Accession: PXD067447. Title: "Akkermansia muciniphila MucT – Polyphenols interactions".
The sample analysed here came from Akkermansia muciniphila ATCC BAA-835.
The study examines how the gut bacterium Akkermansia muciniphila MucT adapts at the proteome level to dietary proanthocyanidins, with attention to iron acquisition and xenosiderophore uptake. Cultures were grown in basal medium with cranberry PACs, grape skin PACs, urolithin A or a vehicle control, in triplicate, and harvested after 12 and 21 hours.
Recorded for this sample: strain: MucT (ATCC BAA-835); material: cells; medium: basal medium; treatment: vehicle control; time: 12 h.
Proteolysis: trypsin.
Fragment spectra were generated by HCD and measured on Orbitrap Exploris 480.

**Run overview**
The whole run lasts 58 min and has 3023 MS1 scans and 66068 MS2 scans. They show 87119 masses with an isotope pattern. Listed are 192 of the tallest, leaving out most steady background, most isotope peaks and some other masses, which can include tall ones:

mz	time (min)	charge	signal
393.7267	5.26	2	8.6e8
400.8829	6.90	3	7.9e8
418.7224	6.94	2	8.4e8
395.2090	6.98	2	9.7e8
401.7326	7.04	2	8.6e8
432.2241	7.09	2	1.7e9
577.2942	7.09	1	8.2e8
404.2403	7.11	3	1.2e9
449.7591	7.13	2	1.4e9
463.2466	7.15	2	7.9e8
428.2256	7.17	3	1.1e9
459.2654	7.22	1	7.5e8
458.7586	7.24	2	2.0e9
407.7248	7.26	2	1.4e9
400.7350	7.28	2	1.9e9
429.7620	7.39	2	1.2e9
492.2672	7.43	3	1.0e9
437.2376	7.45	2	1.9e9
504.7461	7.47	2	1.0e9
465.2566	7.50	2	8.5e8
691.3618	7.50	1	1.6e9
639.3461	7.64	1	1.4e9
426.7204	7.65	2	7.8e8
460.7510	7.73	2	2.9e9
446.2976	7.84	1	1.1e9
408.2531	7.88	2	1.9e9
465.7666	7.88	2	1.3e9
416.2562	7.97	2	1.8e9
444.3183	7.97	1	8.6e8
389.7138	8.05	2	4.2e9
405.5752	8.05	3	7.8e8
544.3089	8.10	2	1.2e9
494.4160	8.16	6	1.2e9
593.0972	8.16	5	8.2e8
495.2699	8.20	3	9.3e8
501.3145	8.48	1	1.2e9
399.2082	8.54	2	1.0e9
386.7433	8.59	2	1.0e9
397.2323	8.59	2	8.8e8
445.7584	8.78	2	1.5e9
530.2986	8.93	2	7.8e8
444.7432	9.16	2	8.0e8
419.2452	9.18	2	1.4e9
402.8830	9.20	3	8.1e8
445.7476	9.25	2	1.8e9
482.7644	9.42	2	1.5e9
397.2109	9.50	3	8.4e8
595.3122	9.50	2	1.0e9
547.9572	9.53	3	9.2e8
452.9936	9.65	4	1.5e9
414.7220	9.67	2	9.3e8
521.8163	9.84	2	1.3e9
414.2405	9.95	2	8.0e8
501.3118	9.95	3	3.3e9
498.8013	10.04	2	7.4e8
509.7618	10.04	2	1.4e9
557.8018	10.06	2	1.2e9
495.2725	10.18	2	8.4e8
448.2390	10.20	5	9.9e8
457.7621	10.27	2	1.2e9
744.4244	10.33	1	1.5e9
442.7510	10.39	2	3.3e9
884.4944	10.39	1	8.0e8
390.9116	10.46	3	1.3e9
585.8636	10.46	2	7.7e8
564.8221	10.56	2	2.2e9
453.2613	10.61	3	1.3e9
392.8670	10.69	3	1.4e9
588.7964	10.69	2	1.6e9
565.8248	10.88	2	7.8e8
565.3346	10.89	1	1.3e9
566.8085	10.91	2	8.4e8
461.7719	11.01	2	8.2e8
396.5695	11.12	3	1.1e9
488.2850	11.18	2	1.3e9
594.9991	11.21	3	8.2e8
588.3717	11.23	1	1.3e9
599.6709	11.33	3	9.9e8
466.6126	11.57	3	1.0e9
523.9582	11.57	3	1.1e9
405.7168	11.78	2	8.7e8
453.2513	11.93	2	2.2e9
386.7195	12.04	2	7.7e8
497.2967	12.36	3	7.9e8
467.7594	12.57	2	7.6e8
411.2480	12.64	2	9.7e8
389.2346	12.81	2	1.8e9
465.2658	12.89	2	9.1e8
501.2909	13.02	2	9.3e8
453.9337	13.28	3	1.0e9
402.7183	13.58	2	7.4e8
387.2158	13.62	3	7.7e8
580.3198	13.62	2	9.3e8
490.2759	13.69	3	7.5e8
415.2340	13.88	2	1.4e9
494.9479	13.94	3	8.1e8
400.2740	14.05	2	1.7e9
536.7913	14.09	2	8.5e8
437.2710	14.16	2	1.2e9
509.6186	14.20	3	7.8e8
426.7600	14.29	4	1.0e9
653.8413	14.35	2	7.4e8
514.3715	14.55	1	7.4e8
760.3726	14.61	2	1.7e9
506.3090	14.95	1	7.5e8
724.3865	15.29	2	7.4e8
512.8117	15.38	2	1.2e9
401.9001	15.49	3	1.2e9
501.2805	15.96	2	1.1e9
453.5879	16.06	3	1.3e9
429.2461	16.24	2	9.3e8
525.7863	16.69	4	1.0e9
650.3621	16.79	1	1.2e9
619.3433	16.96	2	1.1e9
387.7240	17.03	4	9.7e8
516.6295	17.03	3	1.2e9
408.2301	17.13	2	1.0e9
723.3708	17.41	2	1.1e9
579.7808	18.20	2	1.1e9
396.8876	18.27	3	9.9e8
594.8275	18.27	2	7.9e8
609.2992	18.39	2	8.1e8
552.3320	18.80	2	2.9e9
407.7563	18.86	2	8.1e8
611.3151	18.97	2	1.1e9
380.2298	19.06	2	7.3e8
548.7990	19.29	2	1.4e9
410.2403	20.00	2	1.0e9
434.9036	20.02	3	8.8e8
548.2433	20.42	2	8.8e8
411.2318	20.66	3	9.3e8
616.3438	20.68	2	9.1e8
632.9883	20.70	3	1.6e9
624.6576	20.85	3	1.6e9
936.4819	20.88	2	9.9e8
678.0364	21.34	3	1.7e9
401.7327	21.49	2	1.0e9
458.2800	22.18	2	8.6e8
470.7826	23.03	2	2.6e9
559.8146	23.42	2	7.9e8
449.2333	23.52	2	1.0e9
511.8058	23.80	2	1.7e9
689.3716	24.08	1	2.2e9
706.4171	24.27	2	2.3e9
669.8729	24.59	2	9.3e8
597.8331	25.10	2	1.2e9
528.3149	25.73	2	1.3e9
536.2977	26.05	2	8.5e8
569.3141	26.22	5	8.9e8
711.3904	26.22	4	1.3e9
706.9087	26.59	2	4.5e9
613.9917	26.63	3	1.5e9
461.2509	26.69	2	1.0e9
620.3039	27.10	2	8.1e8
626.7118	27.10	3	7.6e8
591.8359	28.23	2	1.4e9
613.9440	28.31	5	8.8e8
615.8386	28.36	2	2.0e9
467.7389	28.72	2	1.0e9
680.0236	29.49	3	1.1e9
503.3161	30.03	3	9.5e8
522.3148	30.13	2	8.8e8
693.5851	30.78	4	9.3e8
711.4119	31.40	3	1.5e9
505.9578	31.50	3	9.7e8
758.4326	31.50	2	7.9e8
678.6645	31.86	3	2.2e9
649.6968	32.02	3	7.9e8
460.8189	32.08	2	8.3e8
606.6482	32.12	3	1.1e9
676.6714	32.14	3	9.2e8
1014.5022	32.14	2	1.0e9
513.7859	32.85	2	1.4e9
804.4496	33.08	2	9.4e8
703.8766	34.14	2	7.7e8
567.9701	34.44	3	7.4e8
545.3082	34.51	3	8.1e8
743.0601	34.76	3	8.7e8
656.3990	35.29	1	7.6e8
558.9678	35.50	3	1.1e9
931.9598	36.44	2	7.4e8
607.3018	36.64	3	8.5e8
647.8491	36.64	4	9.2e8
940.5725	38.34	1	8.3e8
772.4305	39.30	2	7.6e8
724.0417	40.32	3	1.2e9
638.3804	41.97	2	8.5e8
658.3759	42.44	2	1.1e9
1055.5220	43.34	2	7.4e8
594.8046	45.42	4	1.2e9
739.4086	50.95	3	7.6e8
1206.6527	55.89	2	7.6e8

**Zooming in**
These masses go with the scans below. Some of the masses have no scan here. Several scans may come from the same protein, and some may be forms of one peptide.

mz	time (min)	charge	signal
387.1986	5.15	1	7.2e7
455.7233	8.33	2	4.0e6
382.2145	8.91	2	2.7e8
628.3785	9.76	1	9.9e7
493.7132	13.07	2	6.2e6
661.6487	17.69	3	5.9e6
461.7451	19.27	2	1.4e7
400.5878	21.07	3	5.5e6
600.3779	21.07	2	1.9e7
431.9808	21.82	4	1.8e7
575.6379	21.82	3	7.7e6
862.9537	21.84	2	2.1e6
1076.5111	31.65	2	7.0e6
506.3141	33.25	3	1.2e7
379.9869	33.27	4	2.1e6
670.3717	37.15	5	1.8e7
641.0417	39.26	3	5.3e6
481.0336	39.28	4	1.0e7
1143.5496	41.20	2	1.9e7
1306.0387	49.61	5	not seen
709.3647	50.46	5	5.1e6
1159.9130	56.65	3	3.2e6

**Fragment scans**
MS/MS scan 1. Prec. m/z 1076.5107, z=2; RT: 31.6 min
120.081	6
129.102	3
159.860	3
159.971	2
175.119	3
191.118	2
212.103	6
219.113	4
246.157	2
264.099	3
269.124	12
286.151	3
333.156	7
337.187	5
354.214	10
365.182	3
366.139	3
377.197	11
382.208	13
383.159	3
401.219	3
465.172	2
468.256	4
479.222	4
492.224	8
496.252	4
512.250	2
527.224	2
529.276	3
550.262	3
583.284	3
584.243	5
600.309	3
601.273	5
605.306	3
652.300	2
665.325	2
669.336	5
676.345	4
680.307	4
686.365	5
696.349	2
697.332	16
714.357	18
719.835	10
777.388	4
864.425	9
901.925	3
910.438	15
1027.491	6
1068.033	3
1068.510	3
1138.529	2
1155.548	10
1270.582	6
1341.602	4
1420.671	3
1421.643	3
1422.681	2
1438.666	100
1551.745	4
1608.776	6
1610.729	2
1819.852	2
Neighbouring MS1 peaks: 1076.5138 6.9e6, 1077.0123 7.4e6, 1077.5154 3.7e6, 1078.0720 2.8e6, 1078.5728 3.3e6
Labelled peaks:
immonium F	120.081
y1	175.119
a2	191.118
int(NP)	212.103
b2	219.113
y2	246.157
int(PNG)	269.124
b3	333.156
y3	377.197
int(PNGL)	382.208
y4	492.224
b5-NH3	527.224
b6-NH3	584.243
b6	601.273
y5	605.306
y6	676.345
a7	686.365
b7-H2O	696.349
b7-NH3	697.332
b7	714.357
y13 2+	719.835
y7	777.388
y8	864.425
y17-NH3 2+	901.925
y17 2+	910.438
y9	1027.491
y10-NH3	1138.529
y10	1155.548
y11	1270.582
y12	1341.602
y13-NH3	1421.643
y13	1438.666
y14	1551.745
y15	1608.776
y17	1819.852
Candidate sequences: {"FANPNGLPADQYSTAIDMAR": "99%"}
Protein: Serine-type D-Ala-D-Ala carboxypeptidase (Amuc_0444, B2UNH0)

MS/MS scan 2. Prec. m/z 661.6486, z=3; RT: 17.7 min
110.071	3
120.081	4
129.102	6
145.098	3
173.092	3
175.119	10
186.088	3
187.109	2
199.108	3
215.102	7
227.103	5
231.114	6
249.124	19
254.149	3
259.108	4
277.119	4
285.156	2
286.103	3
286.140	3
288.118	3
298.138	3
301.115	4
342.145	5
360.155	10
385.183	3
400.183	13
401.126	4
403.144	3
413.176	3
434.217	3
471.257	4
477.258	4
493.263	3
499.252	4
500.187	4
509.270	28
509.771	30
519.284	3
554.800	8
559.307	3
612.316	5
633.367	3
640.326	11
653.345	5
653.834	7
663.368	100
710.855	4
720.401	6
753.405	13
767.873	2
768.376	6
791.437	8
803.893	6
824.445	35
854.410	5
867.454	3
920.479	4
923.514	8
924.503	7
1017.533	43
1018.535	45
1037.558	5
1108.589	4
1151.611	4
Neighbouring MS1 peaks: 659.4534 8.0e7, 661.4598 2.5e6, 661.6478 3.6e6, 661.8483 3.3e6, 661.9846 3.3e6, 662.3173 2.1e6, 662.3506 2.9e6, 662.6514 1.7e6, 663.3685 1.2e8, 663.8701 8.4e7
Labelled peaks:
immonium F	120.081
y1	175.119
a2	249.124
b2-H2O	259.108
b2	277.119
int(TAD)	288.118
int(PEA)	298.138
b3-H2O	360.155
int(TADD)	403.144
y10 2+	509.270
y10 2+ isotope	509.771
y6	633.367
y7	720.401
y15 2+	767.873
y8	791.437
y9	920.479
y10	1017.533
y10 isotope	1018.535
Candidate sequences: {"EFTADDTSVPEASSGSVKR": "90%"}
Protein: Sulfatase (Amuc_1118, B2UR59)

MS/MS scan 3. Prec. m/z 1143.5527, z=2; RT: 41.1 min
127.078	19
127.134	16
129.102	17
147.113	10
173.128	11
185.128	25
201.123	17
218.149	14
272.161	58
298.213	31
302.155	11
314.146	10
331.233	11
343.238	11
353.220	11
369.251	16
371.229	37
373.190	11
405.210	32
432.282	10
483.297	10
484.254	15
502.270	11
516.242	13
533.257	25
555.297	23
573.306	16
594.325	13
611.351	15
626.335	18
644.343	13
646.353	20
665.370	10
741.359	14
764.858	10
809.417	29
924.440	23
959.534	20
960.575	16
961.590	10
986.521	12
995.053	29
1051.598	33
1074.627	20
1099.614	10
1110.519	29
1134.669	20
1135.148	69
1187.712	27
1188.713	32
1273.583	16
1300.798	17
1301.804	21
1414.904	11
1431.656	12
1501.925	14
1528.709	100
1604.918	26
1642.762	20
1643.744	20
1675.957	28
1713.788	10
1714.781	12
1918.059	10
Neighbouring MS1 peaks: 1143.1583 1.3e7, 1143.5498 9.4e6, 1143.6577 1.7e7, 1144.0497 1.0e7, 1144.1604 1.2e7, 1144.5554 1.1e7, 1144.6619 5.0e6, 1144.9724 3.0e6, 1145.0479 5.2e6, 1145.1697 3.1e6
Labelled peaks:
y1-H2O	129.102
y1	147.113
a2	173.128
b2	201.123
b3	272.161
int(AVM)	302.155
b4-H2O	353.220
b4	371.229
int(AVMA)	373.190
y5	405.210
b5-H2O	484.254
b5	502.270
y6-NH3	516.242
b6-H2O	555.297
b6	573.306
b7-H2O	626.335
b7	644.343
y7	646.353
b8-NH3	741.359
y14 2+	764.858
y8	809.417
y9	924.440
y10	1110.519
y11	1273.583
y13	1431.656
y14	1528.709
y15	1642.762
y16	1713.788
y16 isotope	1714.781
Candidate sequences: {"SIAVMAANPGTYWDYIQGGSGK": "99%"}
Protein: Iron-containing alcohol dehydrogenase (Amuc_1911, B2UNK9)
Further peaks fit a co-eluting peptide: ALLANQACSLILNGRITTTLAK/2 at m/z 1143.16, with b2 185.128, y2 218.149, b3 298.213, y3 331.233, b4 369.251, y4 432.282, b6 611.351, y10 1074.627, y11 1187.712, y12 1300.798

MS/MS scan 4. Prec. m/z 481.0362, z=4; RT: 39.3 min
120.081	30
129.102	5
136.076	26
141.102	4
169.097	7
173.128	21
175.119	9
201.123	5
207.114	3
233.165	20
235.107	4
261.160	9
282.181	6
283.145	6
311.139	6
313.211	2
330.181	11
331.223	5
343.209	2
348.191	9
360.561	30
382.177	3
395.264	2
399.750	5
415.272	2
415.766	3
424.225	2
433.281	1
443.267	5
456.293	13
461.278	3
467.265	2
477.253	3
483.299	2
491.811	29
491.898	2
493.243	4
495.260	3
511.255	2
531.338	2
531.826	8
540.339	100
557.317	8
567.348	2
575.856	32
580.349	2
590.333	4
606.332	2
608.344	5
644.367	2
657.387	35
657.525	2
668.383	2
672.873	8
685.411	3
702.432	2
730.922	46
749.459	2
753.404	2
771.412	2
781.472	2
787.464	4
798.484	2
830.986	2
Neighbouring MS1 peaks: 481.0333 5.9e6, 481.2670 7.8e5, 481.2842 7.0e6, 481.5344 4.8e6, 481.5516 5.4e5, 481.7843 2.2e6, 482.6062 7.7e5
Labelled peaks:
immonium F	120.081
immonium Y	136.076
int(AP-CO)	141.102
int(AP)	169.097
int(SI-CO)	173.128
y1	175.119
int(SI)	201.123
int(FS-CO)	207.114
a2	233.165
int(FS)	235.107
b2	261.160
int(PAL)	282.181
int(FY-CO)	283.145
int(FY)	311.139
y2-H2O	313.211
b3-H2O	330.181
y2	331.223
y5 2+	343.209
b3	348.191
y9 3+	360.561
int(FYA)	382.177
int(PALL)	395.264
y6 2+	399.750
int(IFY)	424.225
a4	433.281
b4-H2O	443.267
y7 2+	456.293
b4	461.278
y8-NH3 2+	483.299
y8 2+	491.811
int(FSIF)	495.260
int(SIFY)	511.255
y9-H2O 2+	531.338
y9-NH3 2+	531.826
y9 2+	540.339
y4	557.317
y10-NH3 2+	567.348
y10 2+	575.856
a5	580.349
b5-H2O	590.333
b5	608.344
y11 2+	657.387
y5-NH3	668.383
y5	685.411
y12 2+	730.922
b6-H2O	753.404
b6	771.412
y6-NH3	781.472
y13 2+	787.464
y14 2+	830.986
Candidate sequences: {"IFSIFYAPALLKPERR": "90%"}
Protein: Sulfatase (Amuc_1118, B2UR59)

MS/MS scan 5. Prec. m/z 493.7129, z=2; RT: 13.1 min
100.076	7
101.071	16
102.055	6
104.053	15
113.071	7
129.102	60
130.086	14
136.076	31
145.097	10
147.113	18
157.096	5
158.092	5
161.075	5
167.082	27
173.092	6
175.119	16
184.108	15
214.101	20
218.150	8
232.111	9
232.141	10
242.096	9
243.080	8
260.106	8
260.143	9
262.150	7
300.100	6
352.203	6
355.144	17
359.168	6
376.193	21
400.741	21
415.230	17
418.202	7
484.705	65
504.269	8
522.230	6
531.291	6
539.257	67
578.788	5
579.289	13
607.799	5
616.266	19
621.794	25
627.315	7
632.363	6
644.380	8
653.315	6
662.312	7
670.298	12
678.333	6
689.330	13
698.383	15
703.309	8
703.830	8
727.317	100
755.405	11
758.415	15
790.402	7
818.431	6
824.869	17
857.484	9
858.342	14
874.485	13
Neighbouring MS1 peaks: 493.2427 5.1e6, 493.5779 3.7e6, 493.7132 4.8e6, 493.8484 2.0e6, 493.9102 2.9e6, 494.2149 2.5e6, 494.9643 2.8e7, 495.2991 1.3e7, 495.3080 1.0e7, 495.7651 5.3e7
Labelled peaks:
a1	101.071
immonium M	104.053
immonium Y	136.076
y1-NH3	158.092
y1	175.119
a2	232.111
b2-H2O	242.096
b2-NH3	243.080
b2	260.106
y2	262.150
b3-NH3	300.100
y3-NH3	359.168
y3	376.193
prec-H2O 2+	484.705
y4-NH3	522.230
y4	539.257
y5	670.298
y6	727.317
Candidate sequences: {"QMGMYNSR": "99%"}
Protein: Serine-type D-Ala-D-Ala carboxypeptidase (Amuc_0444, B2UNH0)

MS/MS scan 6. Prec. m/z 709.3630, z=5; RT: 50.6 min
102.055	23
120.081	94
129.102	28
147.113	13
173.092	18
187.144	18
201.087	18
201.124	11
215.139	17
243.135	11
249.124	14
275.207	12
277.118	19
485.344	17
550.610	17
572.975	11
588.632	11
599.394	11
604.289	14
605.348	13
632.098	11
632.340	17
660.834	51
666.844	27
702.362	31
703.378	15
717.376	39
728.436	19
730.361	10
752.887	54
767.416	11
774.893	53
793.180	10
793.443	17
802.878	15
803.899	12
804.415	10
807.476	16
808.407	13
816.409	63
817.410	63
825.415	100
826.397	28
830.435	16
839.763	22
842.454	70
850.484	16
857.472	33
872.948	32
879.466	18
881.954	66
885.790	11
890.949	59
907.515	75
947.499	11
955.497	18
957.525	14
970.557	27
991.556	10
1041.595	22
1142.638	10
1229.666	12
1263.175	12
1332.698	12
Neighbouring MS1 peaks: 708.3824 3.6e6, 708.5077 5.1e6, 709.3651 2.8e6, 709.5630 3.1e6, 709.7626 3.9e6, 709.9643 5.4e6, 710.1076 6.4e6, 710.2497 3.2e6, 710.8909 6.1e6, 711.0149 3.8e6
Labelled peaks: no assignments
Candidate sequences: unassigned

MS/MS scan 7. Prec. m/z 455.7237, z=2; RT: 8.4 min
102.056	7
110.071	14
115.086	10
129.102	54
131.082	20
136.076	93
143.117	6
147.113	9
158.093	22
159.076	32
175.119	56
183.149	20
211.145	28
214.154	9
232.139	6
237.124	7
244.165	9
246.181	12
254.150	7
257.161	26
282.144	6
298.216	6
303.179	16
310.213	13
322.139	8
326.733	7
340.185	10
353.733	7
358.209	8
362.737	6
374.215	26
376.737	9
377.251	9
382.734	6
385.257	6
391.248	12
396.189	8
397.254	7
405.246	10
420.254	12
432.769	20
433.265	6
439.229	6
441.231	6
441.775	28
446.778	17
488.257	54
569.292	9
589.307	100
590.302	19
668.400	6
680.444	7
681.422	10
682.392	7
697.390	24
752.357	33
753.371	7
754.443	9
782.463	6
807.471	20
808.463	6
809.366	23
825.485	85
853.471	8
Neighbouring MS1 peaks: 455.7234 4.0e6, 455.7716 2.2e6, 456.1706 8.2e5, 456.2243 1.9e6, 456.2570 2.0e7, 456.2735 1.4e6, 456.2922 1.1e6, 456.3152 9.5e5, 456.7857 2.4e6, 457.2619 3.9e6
Labelled peaks:
a2	131.082
immonium Y	136.076
y1-NH3	158.093
b2	159.076
y1	175.119
y2	232.139
y3	303.179
b3	322.139
y4	374.215
y8-H2O 2+	396.189
y5	488.257
y6	589.307
y7	752.357
Candidate sequences: {"TGYTNAAGR": "99%"}
Protein: Serine-type D-Ala-D-Ala carboxypeptidase (Amuc_0444, B2UNH0)

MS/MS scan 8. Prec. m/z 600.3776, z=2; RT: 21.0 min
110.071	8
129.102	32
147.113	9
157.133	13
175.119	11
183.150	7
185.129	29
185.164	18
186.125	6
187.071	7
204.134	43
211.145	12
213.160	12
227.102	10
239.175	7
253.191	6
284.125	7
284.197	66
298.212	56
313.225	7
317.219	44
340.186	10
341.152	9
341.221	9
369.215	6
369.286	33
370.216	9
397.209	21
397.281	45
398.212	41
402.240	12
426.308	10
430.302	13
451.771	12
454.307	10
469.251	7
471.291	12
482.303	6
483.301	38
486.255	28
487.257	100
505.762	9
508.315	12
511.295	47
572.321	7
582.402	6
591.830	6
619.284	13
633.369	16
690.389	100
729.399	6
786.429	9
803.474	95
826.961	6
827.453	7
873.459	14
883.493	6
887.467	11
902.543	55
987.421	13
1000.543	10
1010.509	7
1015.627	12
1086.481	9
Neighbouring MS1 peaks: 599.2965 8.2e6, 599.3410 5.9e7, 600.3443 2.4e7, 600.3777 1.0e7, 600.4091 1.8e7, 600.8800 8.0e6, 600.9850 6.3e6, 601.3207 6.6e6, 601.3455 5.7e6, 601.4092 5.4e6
Labelled peaks:
a2	157.133
y1	175.119
b2	185.129
b3	298.212
a4	369.286
b4	397.281
y8 2+	402.240
y9 2+	451.771
y10 2+	508.315
y6	633.369
y7	690.389
y8	803.474
y9	902.543
y10	1015.627
Candidate sequences: {"ALIVIGGSSVKR": "99%"}
Protein: Iron-containing alcohol dehydrogenase (Amuc_1911, B2UNK9)

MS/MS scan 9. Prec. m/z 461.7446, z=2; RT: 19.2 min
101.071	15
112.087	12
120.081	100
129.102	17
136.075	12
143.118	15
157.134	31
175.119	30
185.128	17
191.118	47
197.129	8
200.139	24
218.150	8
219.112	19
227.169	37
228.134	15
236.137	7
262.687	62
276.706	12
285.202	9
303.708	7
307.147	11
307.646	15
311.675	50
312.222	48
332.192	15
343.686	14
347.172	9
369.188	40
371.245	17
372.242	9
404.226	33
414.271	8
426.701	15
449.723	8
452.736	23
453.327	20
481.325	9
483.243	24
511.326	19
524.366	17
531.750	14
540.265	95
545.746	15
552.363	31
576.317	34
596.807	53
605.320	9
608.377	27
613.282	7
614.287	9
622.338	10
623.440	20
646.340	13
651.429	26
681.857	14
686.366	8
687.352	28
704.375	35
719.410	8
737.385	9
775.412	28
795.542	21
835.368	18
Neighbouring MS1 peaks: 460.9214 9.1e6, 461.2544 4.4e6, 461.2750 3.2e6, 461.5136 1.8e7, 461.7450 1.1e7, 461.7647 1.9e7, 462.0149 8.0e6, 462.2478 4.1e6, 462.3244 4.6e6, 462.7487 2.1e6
Labelled peaks:
immonium Q	101.071
immonium F	120.081
y1-H2O	129.102
a2	191.118
y2-H2O	200.139
y2	218.150
b2	219.112
y3	332.192
b3	347.172
prec-H2O 2+	452.736
y5	576.317
y6-NH3	687.352
y6	704.375
y7	775.412
Candidate sequences: {"FAQLMNAK": "99%"}
Protein: Serine-type D-Ala-D-Ala carboxypeptidase (Amuc_0444, B2UNH0)

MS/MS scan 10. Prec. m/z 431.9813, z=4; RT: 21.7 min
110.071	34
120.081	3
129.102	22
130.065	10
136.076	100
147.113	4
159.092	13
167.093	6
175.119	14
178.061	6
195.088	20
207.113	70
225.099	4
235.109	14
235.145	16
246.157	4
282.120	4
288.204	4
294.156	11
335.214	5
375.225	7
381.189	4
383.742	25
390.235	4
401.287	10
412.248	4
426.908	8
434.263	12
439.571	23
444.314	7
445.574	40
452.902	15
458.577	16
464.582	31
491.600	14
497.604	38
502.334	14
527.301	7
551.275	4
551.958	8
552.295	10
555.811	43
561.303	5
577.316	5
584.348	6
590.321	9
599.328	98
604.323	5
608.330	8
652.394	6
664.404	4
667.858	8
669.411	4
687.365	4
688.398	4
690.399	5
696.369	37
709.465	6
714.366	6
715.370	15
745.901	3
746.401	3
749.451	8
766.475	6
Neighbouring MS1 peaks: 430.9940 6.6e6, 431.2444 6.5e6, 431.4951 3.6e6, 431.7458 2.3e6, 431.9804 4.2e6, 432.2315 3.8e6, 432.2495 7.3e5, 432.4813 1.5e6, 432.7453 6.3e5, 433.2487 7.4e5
Labelled peaks:
immonium H	110.071
immonium Y	136.076
immonium W	159.092
int(GH-CO)	167.093
y1	175.119
int(GH)	195.088
a2	207.113
int(HS)	225.099
b2	235.109
int(GHS)	282.120
int(VGH)	294.156
y5 2+	335.214
y6-NH3 2+	375.225
int(VGHS)	381.189
y6 2+	383.742
y7 2+	434.263
y11 3+	445.574
y12 3+	464.582
y13 3+	497.604
y8 2+	527.301
y14 3+	551.958
y14 3+ isotope	552.295
y9 2+	555.811
y10-H2O 2+	590.321
y10 2+	599.328
y5-NH3	652.394
y11 2+	667.858
y5	669.411
y12-H2O 2+	687.365
y12 2+	696.369
y13 2+	745.901
y13 2+ isotope	746.401
y6	766.475
Candidate sequences: {"AYVGHSGWTPPQLRR": "99%"}
Protein: YqgE/AlgH family protein (Amuc_1764, B2UMM6)

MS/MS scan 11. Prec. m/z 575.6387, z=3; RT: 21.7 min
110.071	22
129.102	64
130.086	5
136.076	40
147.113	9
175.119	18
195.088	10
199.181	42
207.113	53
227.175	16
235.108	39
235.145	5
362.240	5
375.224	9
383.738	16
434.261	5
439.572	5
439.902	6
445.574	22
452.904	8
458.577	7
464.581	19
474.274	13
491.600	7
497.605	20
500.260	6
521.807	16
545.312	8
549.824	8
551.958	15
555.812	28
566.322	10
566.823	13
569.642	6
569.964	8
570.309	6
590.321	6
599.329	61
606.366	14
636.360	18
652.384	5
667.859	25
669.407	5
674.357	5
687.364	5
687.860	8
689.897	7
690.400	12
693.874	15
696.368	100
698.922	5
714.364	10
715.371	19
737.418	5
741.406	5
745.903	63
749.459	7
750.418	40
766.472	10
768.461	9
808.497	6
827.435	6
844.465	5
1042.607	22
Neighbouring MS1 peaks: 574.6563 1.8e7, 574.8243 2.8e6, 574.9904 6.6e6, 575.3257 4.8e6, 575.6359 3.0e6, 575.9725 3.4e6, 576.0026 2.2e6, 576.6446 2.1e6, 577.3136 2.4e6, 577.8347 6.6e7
The same neutral mass as scan 10, at another charge and at about the same time. Recurring here: scan 10's y9 2+, y10 2+, y11 2+, y12 2+, y12 3+, y13 2+, y13 3+ and y14 3+.
Labelled peaks:
immonium H	110.071
immonium Y	136.076
y1	175.119
int(GH)	195.088
a2	207.113
b2	235.108
y6-NH3 2+	375.224
y6 2+	383.738
y7 2+	434.261
y12 3+	464.581
y13 3+	497.605
y14 3+	551.958
y9 2+	555.812
prec-NH3 3+	569.964
y10-H2O 2+	590.321
y10 2+	599.329
y5-NH3	652.384
y11 2+	667.859
y12-H2O 2+	687.364
y12-NH3 2+	687.860
y12 2+	696.368
y13 2+	745.903
y6	766.472
y14 2+	827.435
Candidate sequences: {"AYVGHSGWTPPQLRR": "99%"}
Protein: YqgE/AlgH family protein (Amuc_1764, B2UMM6)

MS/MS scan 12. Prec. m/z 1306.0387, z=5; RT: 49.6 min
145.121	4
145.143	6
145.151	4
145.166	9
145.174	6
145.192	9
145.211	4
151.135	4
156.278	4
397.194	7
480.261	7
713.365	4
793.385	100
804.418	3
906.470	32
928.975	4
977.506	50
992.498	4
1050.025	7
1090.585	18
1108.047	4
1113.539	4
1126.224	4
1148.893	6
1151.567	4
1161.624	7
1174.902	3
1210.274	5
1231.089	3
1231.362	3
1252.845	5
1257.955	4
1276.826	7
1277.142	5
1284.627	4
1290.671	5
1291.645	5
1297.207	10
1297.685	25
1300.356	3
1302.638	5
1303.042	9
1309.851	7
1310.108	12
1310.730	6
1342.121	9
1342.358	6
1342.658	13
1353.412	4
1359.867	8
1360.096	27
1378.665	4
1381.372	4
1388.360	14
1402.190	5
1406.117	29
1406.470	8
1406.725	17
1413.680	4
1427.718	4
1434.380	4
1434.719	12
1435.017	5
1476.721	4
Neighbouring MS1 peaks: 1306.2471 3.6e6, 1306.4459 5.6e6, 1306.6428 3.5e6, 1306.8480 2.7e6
Labelled peaks: no assignments
Candidate sequences: no reliable match

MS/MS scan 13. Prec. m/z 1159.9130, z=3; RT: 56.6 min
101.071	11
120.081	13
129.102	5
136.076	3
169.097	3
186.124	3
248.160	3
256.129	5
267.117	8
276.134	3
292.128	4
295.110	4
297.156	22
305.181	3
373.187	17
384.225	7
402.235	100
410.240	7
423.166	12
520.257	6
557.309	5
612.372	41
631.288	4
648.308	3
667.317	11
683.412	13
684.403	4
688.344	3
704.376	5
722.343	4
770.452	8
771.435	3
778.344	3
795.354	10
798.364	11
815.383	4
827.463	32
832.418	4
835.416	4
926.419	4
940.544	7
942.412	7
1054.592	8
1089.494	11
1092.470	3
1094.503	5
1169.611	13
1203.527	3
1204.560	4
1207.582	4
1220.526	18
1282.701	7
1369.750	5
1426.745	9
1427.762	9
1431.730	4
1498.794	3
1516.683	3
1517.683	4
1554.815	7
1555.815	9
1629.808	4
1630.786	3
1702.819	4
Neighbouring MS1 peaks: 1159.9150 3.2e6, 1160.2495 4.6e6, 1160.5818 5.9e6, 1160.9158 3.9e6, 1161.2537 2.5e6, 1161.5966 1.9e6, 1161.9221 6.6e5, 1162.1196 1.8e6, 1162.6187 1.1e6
Labelled peaks:
immonium Q	101.071
immonium F	120.081
y1-H2O	129.102
immonium Y	136.076
int(PA)	169.097
y2	248.160
int(SAP)	256.129
a2	267.117
int(FQ)	276.134
int(YQ)	292.128
b2	295.110
int(PAQ)	297.156
y3	305.181
int(QPF)	373.187
y4-H2O	384.225
y4	402.235
int(PAQI)	410.240
b3	423.166
int(PFQF)	520.257
int(PAQIF)	557.309
y6	612.372
y7	683.412
int(PAQIFF)	704.376
y8	770.452
b6	795.354
int(PFQFFM)	798.364
y9	827.463
y10	940.544
b7	942.412
y11	1054.592
b8	1089.494
y12	1169.611
b9	1220.526
y13	1282.701
y14	1369.750
y15	1426.745
b12	1516.683
b12 isotope	1517.683
y17	1554.815
y17 isotope	1555.815
Candidate sequences: {"MYQPFQFFMPAQIFFGAGSLDNLGSAPLPGTK": "99%"}
Protein: Iron-containing alcohol dehydrogenase (Amuc_1911, B2UNK9)

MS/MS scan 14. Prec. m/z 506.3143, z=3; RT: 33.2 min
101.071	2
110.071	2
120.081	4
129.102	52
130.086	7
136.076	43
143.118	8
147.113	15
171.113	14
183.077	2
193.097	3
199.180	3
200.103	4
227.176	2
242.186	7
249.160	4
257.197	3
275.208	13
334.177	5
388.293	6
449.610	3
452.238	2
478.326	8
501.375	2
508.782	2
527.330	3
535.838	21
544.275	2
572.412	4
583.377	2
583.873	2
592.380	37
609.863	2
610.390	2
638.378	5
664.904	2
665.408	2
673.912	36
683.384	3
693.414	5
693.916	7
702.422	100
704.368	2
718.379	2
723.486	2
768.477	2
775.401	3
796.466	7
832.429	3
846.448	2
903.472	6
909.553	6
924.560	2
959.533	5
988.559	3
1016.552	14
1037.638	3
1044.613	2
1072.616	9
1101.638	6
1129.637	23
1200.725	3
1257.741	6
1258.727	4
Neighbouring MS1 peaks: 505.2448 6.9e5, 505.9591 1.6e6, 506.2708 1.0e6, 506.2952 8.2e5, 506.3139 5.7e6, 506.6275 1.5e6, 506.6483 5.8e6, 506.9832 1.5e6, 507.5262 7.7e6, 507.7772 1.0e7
Labelled peaks:
immonium Q	101.071
y1-H2O	129.102
y1-NH3	130.086
immonium Y	136.076
a2	143.118
y1	147.113
b2	171.113
int(LL-CO)	199.180
int(QA)	200.103
int(LL)	227.176
int(LK)	242.186
y2-H2O	257.197
y2	275.208
b3	334.177
y3	388.293
y11 3+	449.610
y8 2+	478.326
y4	501.375
b9 2+	508.782
y9 2+	535.838
b5-H2O	544.275
y5	572.412
y10-H2O 2+	583.377
y10-H2O 2+ isotope	583.873
y10 2+	592.380
y11-H2O 2+	664.904
y11-H2O 2+ isotope	665.408
y11 2+	673.912
y12-H2O 2+	693.414
y12-NH3 2+	693.916
y12 2+	702.422
a9	988.559
b9	1016.552
a10	1101.638
b10	1129.637
Candidate sequences: {"LGYLDRVQALLKK": "99%"}
Protein: Iron-containing alcohol dehydrogenase (Amuc_1911, B2UNK9)

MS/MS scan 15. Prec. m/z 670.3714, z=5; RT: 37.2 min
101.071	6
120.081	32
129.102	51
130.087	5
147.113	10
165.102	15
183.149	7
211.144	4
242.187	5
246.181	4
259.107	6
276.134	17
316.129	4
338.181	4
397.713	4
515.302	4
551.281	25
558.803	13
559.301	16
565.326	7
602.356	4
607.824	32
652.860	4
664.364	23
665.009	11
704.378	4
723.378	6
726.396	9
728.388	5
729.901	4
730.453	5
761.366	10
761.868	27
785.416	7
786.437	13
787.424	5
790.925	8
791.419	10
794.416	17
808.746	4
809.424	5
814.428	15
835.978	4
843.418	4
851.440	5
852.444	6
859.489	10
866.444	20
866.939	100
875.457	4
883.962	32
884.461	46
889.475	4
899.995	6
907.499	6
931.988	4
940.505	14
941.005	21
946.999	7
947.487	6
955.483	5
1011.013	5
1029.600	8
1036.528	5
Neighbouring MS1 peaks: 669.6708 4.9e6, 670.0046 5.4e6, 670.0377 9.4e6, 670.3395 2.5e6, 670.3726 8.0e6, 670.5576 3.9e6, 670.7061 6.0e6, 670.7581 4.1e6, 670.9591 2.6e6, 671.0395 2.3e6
Labelled peaks: no assignments
Candidate sequences: unknown
Seems to contain ions of: KIWEFFQGIEKEGGIVK/3 at m/z 670.04, with y1 147.113, b2 242.187, y2 246.181, b5 704.378, b6 851.440, y8 859.489, y10 1029.600, b8 1036.528

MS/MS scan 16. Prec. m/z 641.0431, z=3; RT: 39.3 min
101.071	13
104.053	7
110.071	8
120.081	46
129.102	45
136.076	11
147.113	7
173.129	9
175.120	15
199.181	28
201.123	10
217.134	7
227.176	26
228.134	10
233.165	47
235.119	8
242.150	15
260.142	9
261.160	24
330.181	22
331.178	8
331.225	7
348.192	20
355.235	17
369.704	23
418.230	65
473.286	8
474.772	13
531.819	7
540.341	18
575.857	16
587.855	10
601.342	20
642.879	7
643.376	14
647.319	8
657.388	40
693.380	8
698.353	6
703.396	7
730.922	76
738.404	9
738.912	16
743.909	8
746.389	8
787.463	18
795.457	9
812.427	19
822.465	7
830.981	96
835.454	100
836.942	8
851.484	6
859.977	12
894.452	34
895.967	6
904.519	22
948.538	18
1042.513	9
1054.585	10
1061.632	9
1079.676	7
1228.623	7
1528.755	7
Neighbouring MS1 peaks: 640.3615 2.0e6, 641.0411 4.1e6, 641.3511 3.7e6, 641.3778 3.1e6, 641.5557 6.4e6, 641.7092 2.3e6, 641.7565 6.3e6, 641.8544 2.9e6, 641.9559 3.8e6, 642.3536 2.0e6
The same neutral mass as scan 4, in a different charge state and at about the same time. Recurring here: scan 4's y1, y2, y9 2+, y10 2+, y11 2+, y12 2+, y13 2+ and y14 2+.
Labelled peaks:
immonium F	120.081
immonium Y	136.076
int(SI-CO)	173.129
y1	175.120
int(LL-CO)	199.181
int(SI)	201.123
int(LL)	227.176
a2	233.165
b2	261.160
b3-H2O	330.181
y2	331.225
b3	348.192
y9-NH3 2+	531.819
y9 2+	540.341
y10 2+	575.857
y11 2+	657.388
y12 2+	730.922
y13 2+	787.463
y14-NH3 2+	822.465
y14 2+	830.981
y15 2+	904.519
y9	1079.676
Candidate sequences: {"IFSIFYAPALLKPERR": "99%"}
Protein: Sulfatase (Amuc_1118, B2UR59)

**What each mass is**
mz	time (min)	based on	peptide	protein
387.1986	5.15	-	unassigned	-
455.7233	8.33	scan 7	TGYTNAAGR	Serine-type D-Ala-D-Ala carboxypeptidase (B2UNH0)
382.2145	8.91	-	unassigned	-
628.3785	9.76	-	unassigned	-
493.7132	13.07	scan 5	QMGMYNSR	Serine-type D-Ala-D-Ala carboxypeptidase (B2UNH0)
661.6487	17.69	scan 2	EFTADDTSVPEASSGSVKR	Sulfatase (B2UR59)
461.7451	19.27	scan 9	FAQLMNAK	Serine-type D-Ala-D-Ala carboxypeptidase (B2UNH0)
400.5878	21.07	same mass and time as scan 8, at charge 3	ALIVIGGSSVKR	Iron-containing alcohol dehydrogenase (B2UNK9)
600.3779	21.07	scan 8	ALIVIGGSSVKR	Iron-containing alcohol dehydrogenase (B2UNK9)
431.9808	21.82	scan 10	AYVGHSGWTPPQLRR	YqgE/AlgH family protein (B2UMM6)
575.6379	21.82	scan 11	AYVGHSGWTPPQLRR	YqgE/AlgH family protein (B2UMM6)
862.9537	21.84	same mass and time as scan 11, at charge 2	AYVGHSGWTPPQLRR	YqgE/AlgH family protein (B2UMM6)
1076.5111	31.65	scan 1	FANPNGLPADQYSTAIDMAR	Serine-type D-Ala-D-Ala carboxypeptidase (B2UNH0)
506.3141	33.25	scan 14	LGYLDRVQALLKK	Iron-containing alcohol dehydrogenase (B2UNK9)
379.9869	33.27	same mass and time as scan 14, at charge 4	LGYLDRVQALLKK	Iron-containing alcohol dehydrogenase (B2UNK9)
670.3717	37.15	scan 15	unassigned	-
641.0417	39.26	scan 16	IFSIFYAPALLKPERR	Sulfatase (B2UR59)
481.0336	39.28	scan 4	IFSIFYAPALLKPERR	Sulfatase (B2UR59)
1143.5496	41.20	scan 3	SIAVMAANPGTYWDYIQGGSGK	Iron-containing alcohol dehydrogenase (B2UNK9)
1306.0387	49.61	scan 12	unassigned	-
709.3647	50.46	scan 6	unassigned	-
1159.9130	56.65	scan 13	MYQPFQFFMPAQIFFGAGSLDNLGSAPLPGTK	Iron-containing alcohol dehydrogenase (B2UNK9)

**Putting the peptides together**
- Scans 1, 5, 7 and 9: 4 peptides of Serine-type D-Ala-D-Ala carboxypeptidase (Amuc_0444, B2UNH0). These scans cover residues 171-178, 181-208 and 258-266 of its 307 residues.
- Scans 2, 4 and 16: 2 peptides of Sulfatase (Amuc_1118, B2UR59). These scans cover residues 245-263 and 511-526 of its 628 residues.
- Scans 3, 8, 13 and 14: 4 peptides of Iron-containing alcohol dehydrogenase (Amuc_1911, B2UNK9). These scans cover residues 1-57 and 106-127 of its 386 residues.